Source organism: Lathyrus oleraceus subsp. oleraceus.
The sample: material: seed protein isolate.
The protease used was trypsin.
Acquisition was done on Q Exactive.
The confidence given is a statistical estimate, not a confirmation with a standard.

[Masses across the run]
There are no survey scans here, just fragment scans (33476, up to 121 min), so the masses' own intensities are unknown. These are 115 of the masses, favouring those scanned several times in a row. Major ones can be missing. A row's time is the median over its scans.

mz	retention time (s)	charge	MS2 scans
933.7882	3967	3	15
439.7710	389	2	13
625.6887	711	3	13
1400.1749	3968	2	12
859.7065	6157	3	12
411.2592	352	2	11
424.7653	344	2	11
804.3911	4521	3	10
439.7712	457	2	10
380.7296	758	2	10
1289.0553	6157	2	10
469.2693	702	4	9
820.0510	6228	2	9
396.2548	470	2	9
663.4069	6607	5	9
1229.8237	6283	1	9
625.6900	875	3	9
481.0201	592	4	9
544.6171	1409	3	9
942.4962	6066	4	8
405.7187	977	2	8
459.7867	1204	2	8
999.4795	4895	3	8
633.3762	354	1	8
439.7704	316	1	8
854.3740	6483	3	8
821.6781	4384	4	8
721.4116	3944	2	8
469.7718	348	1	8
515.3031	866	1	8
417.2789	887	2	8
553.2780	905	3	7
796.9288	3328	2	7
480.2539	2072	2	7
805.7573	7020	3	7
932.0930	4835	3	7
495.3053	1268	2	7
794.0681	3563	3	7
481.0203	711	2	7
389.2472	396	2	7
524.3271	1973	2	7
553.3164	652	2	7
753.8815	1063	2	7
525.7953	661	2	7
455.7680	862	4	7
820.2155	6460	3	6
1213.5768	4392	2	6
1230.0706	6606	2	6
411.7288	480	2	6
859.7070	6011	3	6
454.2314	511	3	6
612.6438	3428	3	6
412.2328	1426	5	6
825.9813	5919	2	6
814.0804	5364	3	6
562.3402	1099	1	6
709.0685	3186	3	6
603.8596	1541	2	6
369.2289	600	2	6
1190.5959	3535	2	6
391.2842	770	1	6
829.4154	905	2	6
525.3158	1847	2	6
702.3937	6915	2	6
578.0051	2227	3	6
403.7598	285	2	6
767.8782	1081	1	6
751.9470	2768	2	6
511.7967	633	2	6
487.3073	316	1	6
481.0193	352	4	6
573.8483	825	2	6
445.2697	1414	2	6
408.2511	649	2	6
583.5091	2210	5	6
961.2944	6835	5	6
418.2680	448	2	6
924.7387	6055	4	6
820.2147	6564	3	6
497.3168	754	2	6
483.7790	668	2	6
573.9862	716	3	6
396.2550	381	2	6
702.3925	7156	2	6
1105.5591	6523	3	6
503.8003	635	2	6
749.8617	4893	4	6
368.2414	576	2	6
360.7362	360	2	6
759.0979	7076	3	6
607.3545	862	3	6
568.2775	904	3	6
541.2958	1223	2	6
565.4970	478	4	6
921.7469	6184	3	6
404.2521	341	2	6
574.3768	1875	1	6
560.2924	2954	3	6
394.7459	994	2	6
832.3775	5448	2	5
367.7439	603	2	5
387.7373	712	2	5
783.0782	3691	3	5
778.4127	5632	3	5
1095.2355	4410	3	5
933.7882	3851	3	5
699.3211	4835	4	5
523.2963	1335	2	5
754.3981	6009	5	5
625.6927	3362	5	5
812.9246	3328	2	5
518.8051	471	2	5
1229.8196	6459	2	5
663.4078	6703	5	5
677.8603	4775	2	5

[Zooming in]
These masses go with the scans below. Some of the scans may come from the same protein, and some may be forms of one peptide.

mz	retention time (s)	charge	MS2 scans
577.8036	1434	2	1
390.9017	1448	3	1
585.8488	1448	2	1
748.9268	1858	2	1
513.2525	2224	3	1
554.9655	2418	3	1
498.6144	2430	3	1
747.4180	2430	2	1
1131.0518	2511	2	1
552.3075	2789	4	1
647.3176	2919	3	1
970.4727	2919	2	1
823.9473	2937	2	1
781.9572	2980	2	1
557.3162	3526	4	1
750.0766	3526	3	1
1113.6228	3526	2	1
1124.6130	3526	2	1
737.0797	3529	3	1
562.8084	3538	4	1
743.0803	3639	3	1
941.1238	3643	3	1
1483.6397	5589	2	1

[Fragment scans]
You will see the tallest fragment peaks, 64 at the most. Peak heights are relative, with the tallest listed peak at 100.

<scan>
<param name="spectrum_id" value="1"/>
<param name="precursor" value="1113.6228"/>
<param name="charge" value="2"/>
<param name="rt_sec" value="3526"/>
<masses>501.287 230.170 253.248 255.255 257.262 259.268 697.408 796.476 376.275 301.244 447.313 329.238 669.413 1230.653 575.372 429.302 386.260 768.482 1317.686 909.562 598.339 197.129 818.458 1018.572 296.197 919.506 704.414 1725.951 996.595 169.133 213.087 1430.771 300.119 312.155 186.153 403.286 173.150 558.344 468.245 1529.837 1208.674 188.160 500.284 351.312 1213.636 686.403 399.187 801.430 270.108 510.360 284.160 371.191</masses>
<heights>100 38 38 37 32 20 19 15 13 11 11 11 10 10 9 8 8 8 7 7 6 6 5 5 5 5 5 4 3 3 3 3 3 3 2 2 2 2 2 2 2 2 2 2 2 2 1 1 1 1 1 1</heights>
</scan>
Candidate sequences:
1. [TMT6plex]-VGDPVVISPDVTNEQAK[TMT6plex] (high, 99%)
Fragment matches: 169.13: internal-PV-CO | 197.13: internal-PV | 213.09: internal-DP | 230.17: intact tag | 270.11: internal-GDP | 296.20: internal-PVV | 300.12: internal-SPD | 301.24: a_1+ | 312.16: internal-DPV | 329.24: b_1+ | 376.28: y_1+ | 386.26: b_2+ | 399.19: internal-SPDV | 429.30: y_2-H2O+ | 447.31: y_2+ | 501.29: b_3+ | 558.34: y_3-NH3+ | 575.37: y_3+ | 598.34: b_4+ | 669.41: a_5+ | 686.40: y_4-H2O+ | 697.41: b_5+ | 704.41: y_4+ | 768.48: a_6+ | 796.48: b_6+ | 801.43: y_5-NH3+ | 818.46: y_5+ | 909.56: b_7+ | 919.51: y_6+ | 996.60: b_8+ | 1018.57: y_7+ | 1208.67: b_10+ | 1213.64: y_9-NH3+ | 1230.65: y_9+ | 1317.69: y_10+ | 1430.77: y_11+ | 1529.84: y_12+ | 1725.95: y_14+

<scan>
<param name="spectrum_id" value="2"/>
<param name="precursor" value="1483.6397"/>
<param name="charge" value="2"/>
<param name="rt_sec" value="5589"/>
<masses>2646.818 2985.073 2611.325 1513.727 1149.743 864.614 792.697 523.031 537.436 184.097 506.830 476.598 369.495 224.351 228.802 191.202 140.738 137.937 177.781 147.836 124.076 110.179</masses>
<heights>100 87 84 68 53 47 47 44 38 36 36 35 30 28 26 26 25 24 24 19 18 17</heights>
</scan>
Candidate sequences: none found

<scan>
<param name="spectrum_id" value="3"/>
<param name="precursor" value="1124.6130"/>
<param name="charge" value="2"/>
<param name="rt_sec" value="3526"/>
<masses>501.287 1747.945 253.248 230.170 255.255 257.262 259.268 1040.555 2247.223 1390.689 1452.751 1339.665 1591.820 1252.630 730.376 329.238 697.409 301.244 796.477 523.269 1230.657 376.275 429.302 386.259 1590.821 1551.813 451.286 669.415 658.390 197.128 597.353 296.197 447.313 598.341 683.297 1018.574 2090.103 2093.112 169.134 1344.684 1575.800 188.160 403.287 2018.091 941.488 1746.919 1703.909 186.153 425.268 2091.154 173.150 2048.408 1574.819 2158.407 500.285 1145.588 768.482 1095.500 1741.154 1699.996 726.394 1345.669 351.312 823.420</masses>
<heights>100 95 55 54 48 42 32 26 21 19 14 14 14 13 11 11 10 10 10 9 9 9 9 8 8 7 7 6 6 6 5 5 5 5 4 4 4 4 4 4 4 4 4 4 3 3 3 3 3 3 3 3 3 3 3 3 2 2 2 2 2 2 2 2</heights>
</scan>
Compared with scan 1, this peptide measures about 21.98 Da heavier. Recurring here: scan 1's b_1+, b_2+, b_3+, b_4+, b_5+, b_6+, y_1+ and y_2+. Moved by the same mass: scan 1's y_4+ to 726.39, y_6+ to 941.49, y_7+ to 1040.56, y_9+ to 1252.63, y_10+ to 1339.67.
Candidate sequences:
1. [TMT6plex]-VGDPVVISPDVTNEQAK[TMT6plex] with a sodium ion in place of a proton (+21.982 Da) (unlocalised) (fairly high, 90%)
Fragment matches: 169.13: internal-PV-CO | 197.13: internal-PV | 230.17: intact tag | 296.20: internal-PVV | 301.24: a_1+ | 329.24: b_1+ | 376.28: y_1+ | 386.26: b_2+ | 429.30: y_2-H2O+ | 447.31: y_2+ | 501.29: b_3+ | 598.34: b_4+ | 669.42: a_5+ | 697.41: b_5+ | 726.39: y_4+ | 768.48: a_6+ | 796.48: b_6+ | 823.42: y_5-NH3+ | 941.49: y_6+ | 1040.56: y_7+ | 1252.63: y_9+ | 1339.67: y_10+ | 1452.75: y_11+ | 1551.81: y_12+ | 1747.95: y_14+

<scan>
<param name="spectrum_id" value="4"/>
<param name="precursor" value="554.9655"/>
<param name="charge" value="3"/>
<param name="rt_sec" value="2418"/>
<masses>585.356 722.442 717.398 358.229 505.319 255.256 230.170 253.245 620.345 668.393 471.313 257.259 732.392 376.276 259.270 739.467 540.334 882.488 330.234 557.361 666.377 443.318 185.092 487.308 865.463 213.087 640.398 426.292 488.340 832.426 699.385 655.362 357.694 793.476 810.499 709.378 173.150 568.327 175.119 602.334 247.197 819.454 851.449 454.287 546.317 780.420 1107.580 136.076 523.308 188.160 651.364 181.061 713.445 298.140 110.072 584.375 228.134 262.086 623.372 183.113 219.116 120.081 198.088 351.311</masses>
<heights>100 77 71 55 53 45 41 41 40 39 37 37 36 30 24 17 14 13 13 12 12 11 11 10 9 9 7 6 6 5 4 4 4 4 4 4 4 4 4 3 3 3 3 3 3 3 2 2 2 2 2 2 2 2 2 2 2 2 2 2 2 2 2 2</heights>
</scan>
Candidate sequences:
1. [TMT6plex]-QLNM[Oxidation]VDPDEK[TMT6plex] (high, 99%)
Fragment matches: 185.09: internal-DP-CO | 213.09: internal-DP | 228.13: internal-LN | 230.17: intact tag | 262.09: internal-NM[Oxidation] | 330.23: a_1+ | 358.23: b_1+ | 376.28: y_1+ | 443.32: a_2+ | 454.29: b_2-NH3+ | 471.31: b_2+ | 487.31: y_2-H2O+ | 505.32: y_2+ | 557.36: a_3+ | 568.33: b_3-NH3+ | 585.36: b_3+ | 602.33: y_3-H2O+ | 620.35: y_3+ | 668.39: b_4-CH4SO+ | 699.39: y_4-H2O+ | 717.40: y_4+ | 732.39: b_4+ | 832.43: y_5+ | 882.49: b_6-CH4SO+

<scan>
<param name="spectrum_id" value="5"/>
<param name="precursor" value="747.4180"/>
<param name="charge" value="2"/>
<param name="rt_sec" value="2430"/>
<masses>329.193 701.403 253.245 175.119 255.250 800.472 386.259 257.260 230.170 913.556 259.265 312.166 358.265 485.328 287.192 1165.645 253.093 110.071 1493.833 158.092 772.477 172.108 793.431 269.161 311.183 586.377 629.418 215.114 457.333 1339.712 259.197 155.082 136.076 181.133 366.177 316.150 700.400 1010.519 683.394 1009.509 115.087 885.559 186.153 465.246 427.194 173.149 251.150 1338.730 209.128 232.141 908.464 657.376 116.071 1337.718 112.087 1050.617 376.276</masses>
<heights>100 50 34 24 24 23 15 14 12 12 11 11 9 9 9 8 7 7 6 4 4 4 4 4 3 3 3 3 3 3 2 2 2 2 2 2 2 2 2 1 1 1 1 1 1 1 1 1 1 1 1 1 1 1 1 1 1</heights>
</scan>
Candidate sequences:
1. [TMT6plex]-GVVTDVIHDPGR (high, 99%)
Fragment matches: 110.07: Imm-H | 112.09: Imm-R-NH3 | 155.08: internal-PG | 158.09: y_1-NH3+ | 175.12: y_1+ | 215.11: y_2-NH3+ | 230.17: intact tag | 232.14: y_2+ | 251.15: internal-IH | 253.09: internal-HD | 259.20: a_1+ | 287.19: b_1+ | 311.18: y_3-H2O+ | 312.17: y_3-NH3+ | 316.15: internal-VTD | 329.19: y_3+ | 358.27: a_2+ | 366.18: internal-IHD | 386.26: b_2+ | 427.19: y_4-NH3+ | 457.33: a_3+ | 465.25: internal-DVIH | 485.33: b_3+ | 586.38: b_4+ | 683.39: b_5-H2O+ | 701.40: b_5+ | 772.48: a_6+ | 793.43: y_7+ | 800.47: b_6+ | 885.56: a_7+ | 908.46: y_8+ | 913.56: b_7+ | 1009.51: y_9+ | 1010.52: y_9+ isotope | 1050.62: b_8+ | 1165.65: b_9+ | 1493.83: precursor+

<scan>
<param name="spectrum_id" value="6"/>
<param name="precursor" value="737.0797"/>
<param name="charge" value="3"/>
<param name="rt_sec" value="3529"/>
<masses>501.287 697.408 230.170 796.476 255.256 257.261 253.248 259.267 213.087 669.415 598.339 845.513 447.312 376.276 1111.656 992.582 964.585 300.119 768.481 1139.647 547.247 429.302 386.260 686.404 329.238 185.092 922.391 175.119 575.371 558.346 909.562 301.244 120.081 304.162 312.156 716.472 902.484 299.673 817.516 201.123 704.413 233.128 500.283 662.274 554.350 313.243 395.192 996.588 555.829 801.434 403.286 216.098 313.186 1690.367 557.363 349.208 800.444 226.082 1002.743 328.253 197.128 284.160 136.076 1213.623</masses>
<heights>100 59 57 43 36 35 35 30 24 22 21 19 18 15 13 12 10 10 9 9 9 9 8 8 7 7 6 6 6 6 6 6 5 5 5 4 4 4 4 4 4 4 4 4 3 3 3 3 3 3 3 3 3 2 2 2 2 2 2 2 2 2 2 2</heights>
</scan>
Against scan 1, this peptide measures about 17.01 Da lighter. Recurring here: that scan's b_5+, b_6+, b_7+, b_8+, y_1+, y_2+, y_3+ and y_4+. Shifted by that mass: scan 1's y_5+ to 801.43, y_6+ to 902.48, y_9+ to 1213.62.
Candidate sequences:
1. [TMT6plex]-VGDPVVISPDVTN[Ammonia-loss]EQAK[TMT6plex] (medium, 70%)
2. none of these (very low, 30%)
Fragment matches: 185.09: internal-SP | 197.13: internal-PV | 201.12: internal-IS | 213.09: internal-DP | 230.17: intact tag | 300.12: internal-SPD | 301.24: a_1+ | 312.16: internal-DPV | 329.24: b_1+ | 376.28: y_1+ | 386.26: b_2+ | 429.30: y_2-H2O+ | 447.31: y_2+ | 501.29: b_3+ | 557.36: y_3-H2O+ | 558.35: y_3-NH3+ | 575.37: y_3+ | 598.34: b_4+ | 669.42: a_5+ | 686.40: y_4-H2O+ | 697.41: b_5+ | 704.41: y_4+ | 768.48: a_6+ | 796.48: b_6+ | 801.43: y_5+ | 902.48: y_6+ | 909.56: b_7+ | 996.59: b_8+ | 1213.62: y_9+

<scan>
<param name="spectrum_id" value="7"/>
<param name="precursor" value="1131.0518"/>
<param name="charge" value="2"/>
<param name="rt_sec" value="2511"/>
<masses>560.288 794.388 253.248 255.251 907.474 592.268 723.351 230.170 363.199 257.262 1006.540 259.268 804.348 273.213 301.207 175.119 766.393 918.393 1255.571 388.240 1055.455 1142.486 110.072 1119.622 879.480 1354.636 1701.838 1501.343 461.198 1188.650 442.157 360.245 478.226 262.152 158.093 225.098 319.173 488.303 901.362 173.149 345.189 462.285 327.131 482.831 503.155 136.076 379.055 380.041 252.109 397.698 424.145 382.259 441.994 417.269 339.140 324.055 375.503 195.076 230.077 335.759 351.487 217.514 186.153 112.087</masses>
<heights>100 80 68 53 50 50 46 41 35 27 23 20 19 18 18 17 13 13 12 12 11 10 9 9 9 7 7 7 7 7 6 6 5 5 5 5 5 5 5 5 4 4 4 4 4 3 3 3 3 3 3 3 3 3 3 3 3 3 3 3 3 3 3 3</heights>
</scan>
Candidate sequences:
1. [TMT6plex]-ASGDYAIVISHNPDNDTSR (high, 99%)
Fragment matches: 110.07: Imm-H | 112.09: Imm-R-NH3 | 136.08: Imm-Y | 158.09: y_1-NH3+ | 175.12: y_1+ | 225.10: internal-SH | 230.08: internal-DN | 230.17: intact tag | 252.11: internal-HN | 262.15: y_2+ | 273.21: a_1+ | 301.21: b_1+ | 327.13: internal-NPD | 339.14: internal-SHN | 345.19: y_3-H2O+ | 360.25: a_2+ | 363.20: y_3+ | 388.24: b_2+ | 417.27: a_3+ | 442.16: internal-PDND | 461.20: y_4-NH3+ | 478.23: y_4+ | 560.29: b_4+ | 592.27: y_5+ | 723.35: b_5+ | 766.39: a_6+ | 794.39: b_6+ | 804.35: y_7+ | 879.48: a_7+ | 901.36: y_8-NH3+ | 907.47: b_7+ | 918.39: y_8+ | 1006.54: b_8+ | 1055.46: y_9+ | 1119.62: b_9+ | 1142.49: y_10+ | 1188.65: b_10-H2O+ | 1255.57: y_11+ | 1354.64: y_12+

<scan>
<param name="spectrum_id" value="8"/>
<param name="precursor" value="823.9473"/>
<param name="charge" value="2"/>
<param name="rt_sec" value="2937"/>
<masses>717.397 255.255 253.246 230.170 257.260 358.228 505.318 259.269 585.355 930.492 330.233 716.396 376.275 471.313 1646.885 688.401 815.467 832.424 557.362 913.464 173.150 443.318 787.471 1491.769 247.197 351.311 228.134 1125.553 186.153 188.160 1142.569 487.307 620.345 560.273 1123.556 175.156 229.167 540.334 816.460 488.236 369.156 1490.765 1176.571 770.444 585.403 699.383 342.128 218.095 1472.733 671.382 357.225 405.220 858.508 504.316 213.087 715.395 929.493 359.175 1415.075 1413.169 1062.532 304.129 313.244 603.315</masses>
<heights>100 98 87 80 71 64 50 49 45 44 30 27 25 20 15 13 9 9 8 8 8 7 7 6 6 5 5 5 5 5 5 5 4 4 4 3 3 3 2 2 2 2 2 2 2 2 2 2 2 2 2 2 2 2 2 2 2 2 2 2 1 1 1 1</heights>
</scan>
Compared with scan 4, the neutral mass is about 15.99 Da lighter. Recurring here: scan 4's b_1+, b_2+, b_3+, y_1+, y_2+, y_3+, y_4+ and y_5+. Shifted by that mass: that scan's b_4+ to 716.40.
Candidate sequences:
1. [TMT6plex]-QLNMVDPDEK[TMT6plex] (high, 99%)
Fragment matches: 213.09: internal-DP | 228.13: internal-LN | 230.17: intact tag | 330.23: a_1+ | 342.13: internal-PDE | 358.23: b_1+ | 359.18: internal-LNM | 376.28: y_1+ | 443.32: a_2+ | 471.31: b_2+ | 487.31: y_2-H2O+ | 505.32: y_2+ | 557.36: a_3+ | 585.36: b_3+ | 603.32: y_3-NH3+ | 620.35: y_3+ | 688.40: a_4+ | 699.38: y_4-H2O+ | 716.40: b_4+ | 717.40: y_4+ | 787.47: a_5+ | 815.47: b_5+ | 832.42: y_5+ | 913.46: b_6-NH3+ | 930.49: b_6+ | 1062.53: y_7+ | 1125.55: b_8-NH3+ | 1142.57: b_8+ | 1176.57: y_8+ | 1646.89: precursor+

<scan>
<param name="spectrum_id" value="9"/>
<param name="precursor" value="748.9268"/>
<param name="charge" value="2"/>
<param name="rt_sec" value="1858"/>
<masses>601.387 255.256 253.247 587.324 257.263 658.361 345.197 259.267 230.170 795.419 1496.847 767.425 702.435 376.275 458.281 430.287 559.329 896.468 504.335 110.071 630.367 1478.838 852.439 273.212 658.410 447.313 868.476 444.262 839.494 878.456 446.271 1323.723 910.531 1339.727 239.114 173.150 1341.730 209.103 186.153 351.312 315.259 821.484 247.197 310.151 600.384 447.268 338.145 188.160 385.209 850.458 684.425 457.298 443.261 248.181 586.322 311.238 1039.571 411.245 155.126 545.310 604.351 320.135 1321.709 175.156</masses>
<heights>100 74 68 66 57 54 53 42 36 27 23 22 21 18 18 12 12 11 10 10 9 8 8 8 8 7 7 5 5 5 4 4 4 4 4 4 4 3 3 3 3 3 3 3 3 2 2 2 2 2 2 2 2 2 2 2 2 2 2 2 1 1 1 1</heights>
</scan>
Candidate sequences:
1. [TMT6plex]-DIEAHTPGAK[TMT6plex] (high, 99%)
Fragment matches: 110.07: Imm-H | 209.10: internal-AH | 230.17: intact tag | 239.11: internal-HT | 310.15: internal-AHT | 320.14: internal-EAH-H2O | 338.15: internal-EAH | 345.20: b_1+ | 376.28: y_1+ | 411.25: y_6-H2O++ | 430.29: a_2+ | 447.31: y_2+ | 458.28: b_2+ | 504.34: y_3+ | 559.33: a_3+ | 587.32: b_3+ | 601.39: y_4+ | 630.37: a_4+ | 658.36: b_4+ | 684.43: y_5-H2O+ | 702.44: y_5+ | 767.43: a_5+ | 795.42: b_5+ | 821.48: y_6-H2O+ | 839.49: y_6+ | 868.48: a_6+ | 878.46: b_6-H2O+ | 896.47: b_6+ | 910.53: y_7+ | 1039.57: y_8+ | 1496.85: precursor+

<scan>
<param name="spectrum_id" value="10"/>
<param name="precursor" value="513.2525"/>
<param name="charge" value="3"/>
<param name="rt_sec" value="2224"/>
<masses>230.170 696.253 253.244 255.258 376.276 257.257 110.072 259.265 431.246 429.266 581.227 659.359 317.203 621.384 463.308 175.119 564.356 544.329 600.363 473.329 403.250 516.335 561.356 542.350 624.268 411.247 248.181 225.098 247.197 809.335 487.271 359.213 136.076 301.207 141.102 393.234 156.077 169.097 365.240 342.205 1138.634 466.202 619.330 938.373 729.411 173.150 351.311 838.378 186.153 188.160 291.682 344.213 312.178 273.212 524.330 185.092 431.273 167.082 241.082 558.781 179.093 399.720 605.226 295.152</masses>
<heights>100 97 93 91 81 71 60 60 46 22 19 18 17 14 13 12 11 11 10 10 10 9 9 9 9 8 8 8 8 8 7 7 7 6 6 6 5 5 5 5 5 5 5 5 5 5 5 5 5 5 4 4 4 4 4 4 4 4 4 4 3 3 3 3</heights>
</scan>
Candidate sequences:
1. [+229.1629]-SC[+45.9877]DDLESHK[+229.1629] (medium, 75%)
2. [+229.1629]-SC[+45.9877]DDLEHSK[+229.1629] (very low, 5%)
3. none of these (very low, 20%)
Fragment matches (first sequence): 110.07: Imm-H | 230.17: intact tag | 291.68: y_3-H2O++ | 317.20: b_1+ | 376.28: y_1+ | 466.20: b_2+ | 581.23: b_3+ | 600.36: y_3+ | 696.25: b_4+ | 729.41: y_4+ | 809.34: b_5+ | 938.37: b_6+

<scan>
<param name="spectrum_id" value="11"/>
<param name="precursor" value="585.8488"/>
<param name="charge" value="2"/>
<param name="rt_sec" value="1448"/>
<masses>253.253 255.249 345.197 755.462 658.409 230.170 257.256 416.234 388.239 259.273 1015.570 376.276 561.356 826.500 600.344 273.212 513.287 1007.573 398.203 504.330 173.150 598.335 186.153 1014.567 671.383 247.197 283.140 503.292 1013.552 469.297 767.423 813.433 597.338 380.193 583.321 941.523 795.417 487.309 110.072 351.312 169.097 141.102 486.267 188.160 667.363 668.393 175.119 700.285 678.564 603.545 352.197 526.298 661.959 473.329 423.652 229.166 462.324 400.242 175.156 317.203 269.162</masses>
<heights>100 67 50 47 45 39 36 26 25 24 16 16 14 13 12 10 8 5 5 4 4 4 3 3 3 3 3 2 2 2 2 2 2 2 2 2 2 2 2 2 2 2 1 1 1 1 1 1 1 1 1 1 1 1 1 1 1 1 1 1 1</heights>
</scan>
Candidate sequences:
1. [TMT6plex]-DAPPGQK[TMT6plex] (high, 99%)
Fragment matches: 230.17: intact tag | 283.14: internal-PGQ | 317.20: a_1+ | 345.20: b_1+ | 376.28: y_1+ | 380.19: internal-PPGQ | 388.24: a_2+ | 416.23: b_2+ | 487.31: y_2-NH3+ | 504.33: y_2+ | 513.29: b_3+ | 561.36: y_3+ | 658.41: y_4+ | 667.36: b_5+ | 755.46: y_5+ | 767.42: a_6+ | 795.42: b_6+ | 826.50: y_6+

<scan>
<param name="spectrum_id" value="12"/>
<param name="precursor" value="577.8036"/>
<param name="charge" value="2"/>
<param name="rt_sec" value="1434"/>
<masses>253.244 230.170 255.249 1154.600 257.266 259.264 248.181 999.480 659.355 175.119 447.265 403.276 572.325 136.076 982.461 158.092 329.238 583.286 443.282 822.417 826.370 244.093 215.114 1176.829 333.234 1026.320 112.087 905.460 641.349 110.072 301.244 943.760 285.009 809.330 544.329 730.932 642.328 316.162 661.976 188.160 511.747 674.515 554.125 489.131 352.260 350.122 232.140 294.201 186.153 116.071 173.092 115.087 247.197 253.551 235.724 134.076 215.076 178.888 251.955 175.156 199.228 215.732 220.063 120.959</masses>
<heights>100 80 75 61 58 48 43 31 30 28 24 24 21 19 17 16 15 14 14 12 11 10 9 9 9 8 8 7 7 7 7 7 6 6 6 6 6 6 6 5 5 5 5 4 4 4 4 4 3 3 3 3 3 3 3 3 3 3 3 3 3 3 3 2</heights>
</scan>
Candidate sequences:
1. [TMT6plex]-VNESYTGR (high, 99%)
Fragment matches: 112.09: Imm-R-NH3 | 136.08: Imm-Y | 158.09: y_1-NH3+ | 175.12: y_1+ | 215.11: y_2-NH3+ | 230.17: intact tag | 232.14: y_2+ | 301.24: a_1+ | 316.16: y_3-NH3+ | 329.24: b_1+ | 443.28: b_2+ | 544.33: a_3+ | 572.33: b_3+ | 583.29: y_5+ | 641.35: b_4-H2O+ | 642.33: b_4-NH3+ | 659.36: b_4+ | 822.42: b_5+ | 826.37: y_7+ | 905.46: b_6-H2O+ | 1154.60: precursor+

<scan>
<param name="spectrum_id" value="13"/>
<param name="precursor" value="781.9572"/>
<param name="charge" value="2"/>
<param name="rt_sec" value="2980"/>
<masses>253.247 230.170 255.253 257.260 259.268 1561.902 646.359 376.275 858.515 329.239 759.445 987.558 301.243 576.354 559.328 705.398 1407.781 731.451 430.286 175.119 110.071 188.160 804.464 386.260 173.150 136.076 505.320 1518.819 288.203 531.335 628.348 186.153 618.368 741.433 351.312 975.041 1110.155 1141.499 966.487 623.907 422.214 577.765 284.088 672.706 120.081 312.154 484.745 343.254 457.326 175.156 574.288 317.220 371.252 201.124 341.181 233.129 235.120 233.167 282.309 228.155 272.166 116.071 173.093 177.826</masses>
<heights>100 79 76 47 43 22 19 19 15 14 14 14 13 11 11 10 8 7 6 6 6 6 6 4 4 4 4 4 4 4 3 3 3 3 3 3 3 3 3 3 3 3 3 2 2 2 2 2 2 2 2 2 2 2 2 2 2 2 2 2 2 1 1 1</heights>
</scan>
Candidate sequences:
1. [TMT6plex]-VTESLVEAEK[TMT6plex] (high, 99%)
Fragment matches: 230.17: intact tag | 301.24: a_1+ | 329.24: b_1+ | 376.28: y_1+ | 430.29: b_2+ | 505.32: y_2+ | 531.34: a_3+ | 559.33: b_3+ | 576.35: y_3+ | 618.37: a_4+ | 628.35: b_4-H2O+ | 646.36: b_4+ | 705.40: y_4+ | 731.45: a_5+ | 741.43: b_5-H2O+ | 759.45: b_5+ | 804.46: y_5+ | 858.52: b_6+ | 987.56: b_7+

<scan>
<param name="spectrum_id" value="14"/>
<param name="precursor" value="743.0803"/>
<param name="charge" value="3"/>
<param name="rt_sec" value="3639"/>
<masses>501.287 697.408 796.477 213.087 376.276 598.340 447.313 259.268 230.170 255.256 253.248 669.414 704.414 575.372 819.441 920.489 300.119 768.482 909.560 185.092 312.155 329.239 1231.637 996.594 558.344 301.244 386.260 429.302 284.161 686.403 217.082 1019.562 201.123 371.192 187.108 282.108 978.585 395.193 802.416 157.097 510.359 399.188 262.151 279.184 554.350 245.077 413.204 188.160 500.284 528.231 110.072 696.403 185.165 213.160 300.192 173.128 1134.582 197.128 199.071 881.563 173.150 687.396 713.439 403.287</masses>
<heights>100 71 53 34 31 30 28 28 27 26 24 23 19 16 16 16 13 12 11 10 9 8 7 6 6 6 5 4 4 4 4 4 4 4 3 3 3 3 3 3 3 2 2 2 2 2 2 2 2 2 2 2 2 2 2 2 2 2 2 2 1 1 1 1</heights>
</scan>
Against scan 1, this peptide measures about 0.99 Da heavier. Shared peaks include that scan's b_5+, b_6+, b_7+, b_8+, y_1+, y_2+, y_3+ and y_4+. Moved by the same mass: scan 1's y_5+ to 819.44, y_6+ to 920.49, y_7+ to 1019.56, y_9+ to 1231.64.
Candidate sequences:
1. [TMT6plex]-VGDPVVISPDVTN[Deamidated]EQAK[TMT6plex] (high, 99%)
Fragment matches: 157.10: internal-SP-CO | 173.13: internal-IS-CO | 185.09: internal-SP | 185.17: internal-VI-CO | 197.13: internal-PV | 199.07: internal-TN[Deamidated]-H2O | 201.12: internal-IS | 213.09: internal-DP | 213.16: internal-VI | 217.08: internal-TN[Deamidated] | 230.17: intact tag | 245.08: internal-N[Deamidated]E | 282.11: internal-SPD-H2O | 300.12: internal-SPD | 300.19: internal-VIS | 301.24: a_1+ | 312.16: internal-DPV | 329.24: b_1+ | 376.28: y_1+ | 386.26: b_2+ | 399.19: internal-SPDV | 413.20: internal-ISPD | 429.30: y_2-H2O+ | 447.31: y_2+ | 501.29: b_3+ | 528.23: internal-PDVTN[Deamidated] | 558.34: y_3-NH3+ | 575.37: y_3+ | 598.34: b_4+ | 669.41: a_5+ | 686.40: y_4-H2O+ | 697.41: b_5+ | 704.41: y_4+ | 768.48: a_6+ | 796.48: b_6+ | 802.42: y_5-NH3+ | 819.44: y_5+ | 881.56: a_7+ | 909.56: b_7+ | 920.49: y_6+ | 978.59: b_8-H2O+ | 996.59: b_8+ | 1019.56: y_7+ | 1134.58: y_8+ | 1231.64: y_9+

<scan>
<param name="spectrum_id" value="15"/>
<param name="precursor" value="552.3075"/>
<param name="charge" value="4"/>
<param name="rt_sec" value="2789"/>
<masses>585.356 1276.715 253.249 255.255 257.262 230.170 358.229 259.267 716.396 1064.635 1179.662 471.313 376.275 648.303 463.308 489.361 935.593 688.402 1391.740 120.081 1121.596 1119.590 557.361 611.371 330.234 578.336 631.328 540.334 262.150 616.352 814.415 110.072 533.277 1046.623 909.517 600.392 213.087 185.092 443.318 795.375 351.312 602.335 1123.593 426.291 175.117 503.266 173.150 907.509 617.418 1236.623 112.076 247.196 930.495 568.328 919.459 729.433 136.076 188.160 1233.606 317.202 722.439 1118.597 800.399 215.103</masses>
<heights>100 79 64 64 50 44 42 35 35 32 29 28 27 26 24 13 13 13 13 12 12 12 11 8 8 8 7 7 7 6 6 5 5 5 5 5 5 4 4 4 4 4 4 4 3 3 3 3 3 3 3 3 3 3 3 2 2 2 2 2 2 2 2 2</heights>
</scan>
Relative to scan 8, the neutral mass is about 559.32 Da heavier. The peaks in common include scan 8's b_1+, b_2+, b_3+, b_4+, b_6+ and y_1+. Moved by the same mass: scan 8's y_2+ to 1064.64 (y_5+ here), y_3+ to 1179.66 (y_6+ here), y_4+ to 1276.72 (y_7+ here), y_5+ to 1391.74 (y_8+ here).
Candidate sequences:
1. [TMT6plex]-QLNMVDPDEK[TMT6plex]DSK[TMT6plex] (high, 99%)
Fragment matches: 185.09: internal-DP-CO | 213.09: internal-DP | 215.10: internal-VD | 230.17: intact tag | 330.23: a_1+ | 358.23: b_1+ | 376.28: y_1+ | 443.32: a_2+ | 463.31: y_2+ | 471.31: b_2+ | 557.36: a_3+ | 568.33: b_3-NH3+ | 578.34: y_3+ | 585.36: b_3+ | 602.34: internal-DEK[TMT6plex] | 688.40: a_4+ | 716.40: b_4+ | 814.42: internal-PDEK[TMT6plex]D | 930.50: b_6+ | 935.59: y_4+ | 1046.62: y_5-H2O+ | 1064.64: y_5+ | 1179.66: y_6+ | 1276.72: y_7+ | 1391.74: y_8+

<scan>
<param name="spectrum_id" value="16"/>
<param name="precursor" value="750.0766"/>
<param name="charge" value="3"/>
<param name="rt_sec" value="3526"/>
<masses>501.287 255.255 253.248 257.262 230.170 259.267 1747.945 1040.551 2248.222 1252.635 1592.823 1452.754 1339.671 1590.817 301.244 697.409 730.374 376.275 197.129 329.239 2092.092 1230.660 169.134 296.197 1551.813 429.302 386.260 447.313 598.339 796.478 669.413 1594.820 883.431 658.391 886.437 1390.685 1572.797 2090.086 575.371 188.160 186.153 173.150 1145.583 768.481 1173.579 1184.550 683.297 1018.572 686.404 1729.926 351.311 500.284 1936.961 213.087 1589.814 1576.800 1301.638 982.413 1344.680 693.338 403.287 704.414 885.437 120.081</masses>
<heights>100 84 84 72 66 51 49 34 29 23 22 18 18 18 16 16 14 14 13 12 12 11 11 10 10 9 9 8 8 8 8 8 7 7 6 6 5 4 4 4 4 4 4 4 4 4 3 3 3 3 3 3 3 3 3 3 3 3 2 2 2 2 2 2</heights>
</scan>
Same neutral mass as scan 3, in a different charge state and at about the same time. A modification may sit on another residue here, which would move the fragments between the two sites. Recurring here: that scan's b_6+, y_1+, y_2+, y_9+, y_10+, y_11+, y_12+ and y_14+.
Candidate sequences:
1. [TMT6plex]-VGDPVVISPDVTNEQAK[TMT6plex] + a sodium ion in place of a proton (+21.982 Da) (site open) (fairly high, 90%)
Fragment matches: 230.17: intact tag | 296.20: internal-PVV | 301.24: a_1+ | 329.24: b_1+ | 376.28: y_1+ | 386.26: b_2+ | 429.30: y_2-H2O+ | 447.31: y_2+ | 501.29: b_3+ | 575.37: y_3+ | 598.34: b_4+ | 669.41: a_5+ | 686.40: y_4-H2O+ | 697.41: b_5+ | 704.41: y_4+ | 768.48: a_6+ | 796.48: b_6+ | 1018.57: y_7+ | 1230.66: b_10+ | 1252.64: y_9+ | 1339.67: y_10+ | 1452.75: y_11+ | 1551.81: y_12+ | 1729.93: y_14-H2O+ | 1747.95: y_14+ | 2248.22: precursor+

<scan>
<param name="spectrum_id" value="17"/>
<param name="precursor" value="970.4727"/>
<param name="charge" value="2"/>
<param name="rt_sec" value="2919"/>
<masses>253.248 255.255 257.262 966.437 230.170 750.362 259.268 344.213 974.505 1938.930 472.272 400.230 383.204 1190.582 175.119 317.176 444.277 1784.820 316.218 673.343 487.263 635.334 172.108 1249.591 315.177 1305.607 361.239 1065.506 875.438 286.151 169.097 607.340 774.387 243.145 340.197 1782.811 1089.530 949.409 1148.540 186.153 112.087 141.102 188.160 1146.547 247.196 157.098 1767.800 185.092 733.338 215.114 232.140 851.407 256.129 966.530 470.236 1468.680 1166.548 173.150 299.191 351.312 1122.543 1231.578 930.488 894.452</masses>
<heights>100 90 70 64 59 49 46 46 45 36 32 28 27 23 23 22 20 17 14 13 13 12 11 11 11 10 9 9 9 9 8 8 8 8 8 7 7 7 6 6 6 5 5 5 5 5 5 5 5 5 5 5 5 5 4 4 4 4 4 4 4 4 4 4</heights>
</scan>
Candidate sequences:
1. [TMT6plex]-NQYDTDVTTWSPAGR (high, 99%)
Fragment matches: 112.09: Imm-R-NH3 | 141.10: internal-PA-CO | 157.10: internal-SP-CO | 169.10: internal-PA | 175.12: y_1+ | 185.09: internal-SP | 215.11: y_2-NH3+ | 230.17: intact tag | 232.14: y_2+ | 256.13: internal-SPA | 286.15: y_3-NH3+ | 316.22: a_1+ | 344.21: b_1+ | 383.20: y_4-NH3+ | 400.23: y_4+ | 444.28: a_2+ | 470.24: y_5-NH3+ | 472.27: b_2+ | 487.26: y_5+ | 607.34: a_3+ | 635.33: b_3+ | 673.34: y_6+ | 733.34: b_4-NH3+ | 750.36: b_4+ | 774.39: y_7+ | 851.41: b_5+ | 875.44: y_8+ | 949.41: b_6-NH3+ | 966.44: b_6+ | 974.51: y_9+ | 1065.51: b_7+ | 1089.53: y_10+ | 1148.54: b_8-H2O+ | 1166.55: b_8+ | 1190.58: y_11+ | 1249.59: b_9-H2O+ | 1305.61: y_12+ | 1468.68: y_13+

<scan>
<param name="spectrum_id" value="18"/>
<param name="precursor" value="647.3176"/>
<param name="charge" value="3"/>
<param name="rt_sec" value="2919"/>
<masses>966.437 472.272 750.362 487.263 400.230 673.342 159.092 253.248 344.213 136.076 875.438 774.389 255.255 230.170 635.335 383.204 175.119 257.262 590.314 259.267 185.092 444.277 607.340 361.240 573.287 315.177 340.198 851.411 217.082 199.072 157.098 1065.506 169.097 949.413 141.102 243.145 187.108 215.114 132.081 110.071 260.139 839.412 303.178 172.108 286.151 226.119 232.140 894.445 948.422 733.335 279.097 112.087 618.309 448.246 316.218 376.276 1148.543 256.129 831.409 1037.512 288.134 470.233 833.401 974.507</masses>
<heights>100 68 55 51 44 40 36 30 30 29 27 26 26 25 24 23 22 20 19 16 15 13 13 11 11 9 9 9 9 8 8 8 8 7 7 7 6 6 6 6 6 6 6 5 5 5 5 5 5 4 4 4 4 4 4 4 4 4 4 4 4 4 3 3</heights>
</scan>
Same neutral mass as scan 17, in a different charge state and at about the same time. Shared peaks include that scan's y_1+, y_2+, y_4+, y_5+, y_6+, y_7+, y_8+ and y_9+.
Candidate sequences:
1. [TMT6plex]-NQYDTDVTTWSPAGR (high, 99%)
Fragment matches: 112.09: Imm-R-NH3 | 136.08: Imm-Y | 141.10: internal-PA-CO | 157.10: internal-SP-CO | 159.09: Imm-W | 169.10: internal-PA | 175.12: y_1+ | 185.09: internal-SP | 199.07: internal-DT-H2O | 215.11: y_2-NH3+ | 217.08: internal-DT | 226.12: internal-PAG | 230.17: intact tag | 232.14: y_2+ | 256.13: internal-SPA | 260.14: internal-TW-CO | 279.10: internal-YD | 286.15: y_3-NH3+ | 288.13: internal-TW | 303.18: y_3+ | 316.22: a_1+ | 344.21: b_1+ | 383.20: y_4-NH3+ | 400.23: y_4+ | 444.28: a_2+ | 470.23: y_5-NH3+ | 472.27: b_2+ | 487.26: y_5+ | 607.34: a_3+ | 618.31: b_3-NH3+ | 635.34: b_3+ | 673.34: y_6+ | 733.34: b_4-NH3+ | 750.36: b_4+ | 774.39: y_7+ | 833.40: b_5-H2O+ | 851.41: b_5+ | 875.44: y_8+ | 948.42: b_6-H2O+ | 949.41: b_6-NH3+ | 966.44: b_6+ | 974.51: y_9+ | 1037.51: a_7+ | 1065.51: b_7+ | 1148.54: b_8-H2O+

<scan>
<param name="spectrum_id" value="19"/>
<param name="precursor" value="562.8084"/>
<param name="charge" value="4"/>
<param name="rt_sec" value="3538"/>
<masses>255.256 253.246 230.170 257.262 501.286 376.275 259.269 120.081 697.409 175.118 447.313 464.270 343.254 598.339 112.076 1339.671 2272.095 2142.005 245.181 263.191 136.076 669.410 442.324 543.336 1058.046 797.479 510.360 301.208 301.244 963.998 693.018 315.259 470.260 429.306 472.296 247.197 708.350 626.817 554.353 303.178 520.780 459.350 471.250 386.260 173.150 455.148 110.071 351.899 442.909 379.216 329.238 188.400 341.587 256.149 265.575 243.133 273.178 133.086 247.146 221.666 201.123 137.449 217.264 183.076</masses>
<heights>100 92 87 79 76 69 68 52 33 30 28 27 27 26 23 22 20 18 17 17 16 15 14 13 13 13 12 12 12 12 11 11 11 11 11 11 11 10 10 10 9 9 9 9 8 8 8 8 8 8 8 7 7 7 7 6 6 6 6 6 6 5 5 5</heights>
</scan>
Same neutral mass as scan 16, in a different charge state and at about the same time. A modification may sit on another residue here, which would move the fragments between the two sites. The peaks in common include scan 16's b_1+, b_2+, b_3+, b_4+, b_5+, y_1+, y_2+ and y_10+.
Candidate sequences:
1. [TMT6plex]-VGDPVVISPDVTNEQAK[TMT6plex] with a sodium ion in place of a proton (+21.982 Da) (unlocalised) (fairly high, 90%)
Fragment matches: 230.17: intact tag | 301.24: a_1+ | 329.24: b_1+ | 376.28: y_1+ | 386.26: b_2+ | 447.31: y_2+ | 471.25: y_6++ | 501.29: b_3+ | 520.78: y_7++ | 598.34: b_4+ | 626.82: y_9++ | 669.41: a_5+ | 697.41: b_5+ | 1339.67: y_10+

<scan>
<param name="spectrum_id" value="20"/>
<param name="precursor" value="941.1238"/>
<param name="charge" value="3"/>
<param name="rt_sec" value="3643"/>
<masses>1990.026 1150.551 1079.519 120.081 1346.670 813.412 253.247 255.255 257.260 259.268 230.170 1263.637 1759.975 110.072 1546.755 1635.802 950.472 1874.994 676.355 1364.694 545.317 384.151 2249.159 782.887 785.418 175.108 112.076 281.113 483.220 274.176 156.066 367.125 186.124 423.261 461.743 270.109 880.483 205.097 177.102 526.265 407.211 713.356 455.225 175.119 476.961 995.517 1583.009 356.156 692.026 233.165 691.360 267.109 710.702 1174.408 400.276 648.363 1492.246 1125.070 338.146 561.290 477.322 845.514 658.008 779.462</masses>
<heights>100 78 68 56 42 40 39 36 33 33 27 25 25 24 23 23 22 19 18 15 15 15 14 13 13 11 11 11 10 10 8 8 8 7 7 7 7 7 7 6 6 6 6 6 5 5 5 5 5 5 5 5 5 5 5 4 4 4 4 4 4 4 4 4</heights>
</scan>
Candidate sequences:
1. [TMT6plex]-K[TMT6plex]EEPK[TMT6plex]EESDDDM[Oxidation]GFSLFD (fairly high, 85%)
2. none of these (very low, 15%)
Fragment matches: 120.08: Imm-F | 230.17: intact tag | 281.11: y_2+ | 423.26: b_3++ | 779.46: b_7++ | 845.51: b_3+ | 880.48: b_9++ | 995.52: b_11++ | 1759.98: b_9+ | 1874.99: b_10+ | 1990.03: b_11+

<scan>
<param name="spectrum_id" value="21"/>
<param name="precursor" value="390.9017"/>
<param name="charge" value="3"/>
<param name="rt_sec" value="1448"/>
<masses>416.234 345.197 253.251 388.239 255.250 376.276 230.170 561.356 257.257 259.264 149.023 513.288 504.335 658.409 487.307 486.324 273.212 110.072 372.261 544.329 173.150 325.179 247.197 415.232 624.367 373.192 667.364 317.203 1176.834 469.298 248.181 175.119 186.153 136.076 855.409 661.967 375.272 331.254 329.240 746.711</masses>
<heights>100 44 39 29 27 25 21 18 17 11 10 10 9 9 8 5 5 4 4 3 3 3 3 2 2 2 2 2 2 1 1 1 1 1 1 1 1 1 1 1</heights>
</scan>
The same neutral mass as scan 11, in a different charge state and at about the same time. Recurring here: scan 11's b_1+, b_2+, b_3+, b_5+, y_1+, y_2+, y_3+ and y_4+.
Candidate sequences:
1. [TMT6plex]-DAPPGQK[TMT6plex] (high, 99%)
Fragment matches: 230.17: intact tag | 317.20: a_1+ | 345.20: b_1+ | 376.28: y_1+ | 388.24: a_2+ | 416.23: b_2+ | 486.32: y_2-H2O+ | 487.31: y_2-NH3+ | 504.34: y_2+ | 513.29: b_3+ | 544.33: y_3-NH3+ | 561.36: y_3+ | 658.41: y_4+ | 667.36: b_5+

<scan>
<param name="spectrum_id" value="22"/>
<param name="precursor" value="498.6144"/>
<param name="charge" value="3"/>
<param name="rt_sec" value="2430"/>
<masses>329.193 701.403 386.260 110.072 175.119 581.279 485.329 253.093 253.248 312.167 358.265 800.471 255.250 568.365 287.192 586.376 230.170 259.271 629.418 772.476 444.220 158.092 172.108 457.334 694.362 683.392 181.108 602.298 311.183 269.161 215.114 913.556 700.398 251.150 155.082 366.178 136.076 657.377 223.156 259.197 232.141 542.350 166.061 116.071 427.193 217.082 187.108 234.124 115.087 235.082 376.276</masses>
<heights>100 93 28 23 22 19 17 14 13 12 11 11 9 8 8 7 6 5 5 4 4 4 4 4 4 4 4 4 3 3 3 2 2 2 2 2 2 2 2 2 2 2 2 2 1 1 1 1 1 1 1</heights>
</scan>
The same neutral mass as scan 5, at another charge and at about the same time. Shared peaks include that scan's b_3+, b_4+, b_5+, b_6+, b_7+, y_1+, y_2+ and y_3+.
Candidate sequences:
1. [TMT6plex]-GVVTDVIHDPGR (high, 99%)
Fragment matches: 110.07: Imm-H | 155.08: internal-PG | 158.09: y_1-NH3+ | 175.12: y_1+ | 215.11: y_2-NH3+ | 217.08: internal-TD | 223.16: internal-IH-CO | 230.17: intact tag | 232.14: y_2+ | 251.15: internal-IH | 253.09: internal-HD | 259.20: a_1+ | 287.19: b_1+ | 311.18: y_3-H2O+ | 312.17: y_3-NH3+ | 329.19: y_3+ | 358.27: a_2+ | 366.18: internal-IHD | 386.26: b_2+ | 427.19: y_4-NH3+ | 444.22: y_4+ | 457.33: a_3+ | 485.33: b_3+ | 568.37: b_4-H2O+ | 581.28: y_5+ | 586.38: b_4+ | 683.39: b_5-H2O+ | 694.36: y_6+ | 701.40: b_5+ | 772.48: a_6+ | 800.47: b_6+ | 913.56: b_7+

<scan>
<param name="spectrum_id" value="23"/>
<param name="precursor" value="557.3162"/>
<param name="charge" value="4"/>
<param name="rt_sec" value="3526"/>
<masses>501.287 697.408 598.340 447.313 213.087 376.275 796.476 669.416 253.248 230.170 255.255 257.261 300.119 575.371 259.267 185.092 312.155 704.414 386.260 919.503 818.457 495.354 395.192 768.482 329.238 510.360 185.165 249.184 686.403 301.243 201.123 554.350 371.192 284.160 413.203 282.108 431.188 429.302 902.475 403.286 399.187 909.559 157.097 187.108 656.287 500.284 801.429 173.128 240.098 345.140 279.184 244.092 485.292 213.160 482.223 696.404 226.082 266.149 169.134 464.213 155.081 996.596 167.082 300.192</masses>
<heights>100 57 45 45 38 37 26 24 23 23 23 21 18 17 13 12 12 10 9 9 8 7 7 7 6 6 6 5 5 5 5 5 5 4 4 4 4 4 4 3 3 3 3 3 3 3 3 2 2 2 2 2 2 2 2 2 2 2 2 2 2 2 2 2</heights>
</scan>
The same neutral mass as scan 1, at another charge and at about the same time. The peaks in common include scan 1's b_7+, b_8+, y_1+, y_2+, y_3+, y_4+, y_5+ and y_6+.
Candidate sequences:
1. [TMT6plex]-VGDPVVISPDVTNEQAK[TMT6plex] (high, 99%)
Fragment matches: 157.10: internal-SP-CO | 167.08: internal-SP-H2O | 173.13: internal-IS-CO | 185.09: internal-SP | 185.17: internal-VI-CO | 201.12: internal-IS | 213.09: internal-DP | 213.16: internal-VI | 226.08: internal-NE-H2O | 230.17: intact tag | 244.09: internal-NE | 282.11: internal-SPD-H2O | 300.12: internal-SPD | 300.19: internal-VIS | 301.24: a_1+ | 312.16: internal-DPV | 329.24: b_1+ | 345.14: internal-TNE | 376.28: y_1+ | 386.26: b_2+ | 399.19: internal-SPDV | 413.20: internal-ISPD | 429.30: y_2-H2O+ | 447.31: y_2+ | 501.29: b_3+ | 575.37: y_3+ | 598.34: b_4+ | 656.29: internal-PDVTNE | 669.42: a_5+ | 686.40: y_4-H2O+ | 697.41: b_5+ | 704.41: y_4+ | 768.48: a_6+ | 796.48: b_6+ | 801.43: y_5-NH3+ | 818.46: y_5+ | 902.48: y_6-NH3+ | 909.56: b_7+ | 919.50: y_6+ | 996.60: b_8+

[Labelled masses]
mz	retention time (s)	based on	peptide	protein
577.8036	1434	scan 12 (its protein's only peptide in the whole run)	[TMT6plex]-VNESYTGR	CCD1 (rests on one peptide)
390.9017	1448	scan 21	[TMT6plex]-DAPPGQK[TMT6plex]	60S ribosomal protein L8-3 (A0A9D4XWB9)
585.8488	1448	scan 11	[TMT6plex]-DAPPGQK[TMT6plex]	60S ribosomal protein L8-3 (A0A9D4XWB9)
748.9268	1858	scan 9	[TMT6plex]-DIEAHTPGAK[TMT6plex]	thioredoxin-dependent peroxiredoxin (A0A9D4ZWX1)
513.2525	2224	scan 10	[+229.1629]-SC[+45.9877]DDLESHK[+229.1629] (uncertain)	thioredoxin-dependent peroxiredoxin (A0A9D4ZWX1), if the peptide is right
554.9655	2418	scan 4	[TMT6plex]-QLNM[Oxidation]VDPDEK[TMT6plex]	thioredoxin-dependent peroxiredoxin (A0A9D4ZWX1)
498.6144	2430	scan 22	[TMT6plex]-GVVTDVIHDPGR	60S ribosomal protein L8-3 (A0A9D4XWB9)
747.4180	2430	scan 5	[TMT6plex]-GVVTDVIHDPGR	60S ribosomal protein L8-3 (A0A9D4XWB9)
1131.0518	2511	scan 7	[TMT6plex]-ASGDYAIVISHNPDNDTSR	60S ribosomal protein L8-3 (A0A9D4XWB9)
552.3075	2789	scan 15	[TMT6plex]-QLNMVDPDEK[TMT6plex]DSK[TMT6plex]	thioredoxin-dependent peroxiredoxin (A0A9D4ZWX1)
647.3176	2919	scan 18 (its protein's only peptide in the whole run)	[TMT6plex]-NQYDTDVTTWSPAGR	Proteasome subunit alpha type-6 (A0A9D4W288) (rests on one peptide)
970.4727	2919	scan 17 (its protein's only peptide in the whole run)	[TMT6plex]-NQYDTDVTTWSPAGR	Proteasome subunit alpha type-6 (A0A9D4W288) (rests on one peptide)
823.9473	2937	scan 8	[TMT6plex]-QLNMVDPDEK[TMT6plex]	thioredoxin-dependent peroxiredoxin (A0A9D4ZWX1)
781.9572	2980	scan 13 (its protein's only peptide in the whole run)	[TMT6plex]-VTESLVEAEK[TMT6plex]	Glycosyltransferase (A0A9D5A225) (rests on one peptide)
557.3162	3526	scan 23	[TMT6plex]-VGDPVVISPDVTNEQAK[TMT6plex]	thioredoxin-dependent peroxiredoxin (A0A9D4ZWX1)
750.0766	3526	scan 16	[TMT6plex]-VGDPVVISPDVTNEQAK[TMT6plex] with a sodium ion in place of a proton (+21.982 Da) (unlocalised)	thioredoxin-dependent peroxiredoxin (A0A9D4ZWX1)
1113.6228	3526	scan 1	[TMT6plex]-VGDPVVISPDVTNEQAK[TMT6plex]	thioredoxin-dependent peroxiredoxin (A0A9D4ZWX1)
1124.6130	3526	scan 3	[TMT6plex]-VGDPVVISPDVTNEQAK[TMT6plex] plus a sodium ion in place of a proton (+21.982 Da), site not determined	thioredoxin-dependent peroxiredoxin (A0A9D4ZWX1)
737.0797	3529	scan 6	[TMT6plex]-VGDPVVISPDVTN[Ammonia-loss]EQAK[TMT6plex] (uncertain)	thioredoxin-dependent peroxiredoxin (A0A9D4ZWX1), if the peptide is right
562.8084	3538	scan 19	[TMT6plex]-VGDPVVISPDVTNEQAK[TMT6plex], carrying a sodium ion in place of a proton (+21.982 Da) at an undetermined site	thioredoxin-dependent peroxiredoxin (A0A9D4ZWX1)
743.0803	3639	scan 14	[TMT6plex]-VGDPVVISPDVTN[Deamidated]EQAK[TMT6plex]	thioredoxin-dependent peroxiredoxin (A0A9D4ZWX1)
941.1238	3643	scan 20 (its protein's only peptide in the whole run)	[TMT6plex]-K[TMT6plex]EEPK[TMT6plex]EESDDDM[Oxidation]GFSLFD	60S acidic ribosomal protein P1 (A0A9D4XNN1) (rests on one peptide)
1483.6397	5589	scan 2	unlabelled	-

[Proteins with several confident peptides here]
- Scans 1, 3, 4, 8, 9, 14, 15, 16, 19 and 23: 4 peptides of thioredoxin-dependent peroxiredoxin (KIW84_072235, A0A9D4ZWX1). These scans cover residues 94-103, 119-131 and 188-204 of its 228 residues. Scans 6 and 10 may belong here too.
- Scans 5, 7, 11, 21 and 22: 3 peptides of 60S ribosomal protein L8-3 (KIW84_033644, A0A9D4XWB9). These scans cover residues 43-54, 129-147 and 228-234 of its 259 residues.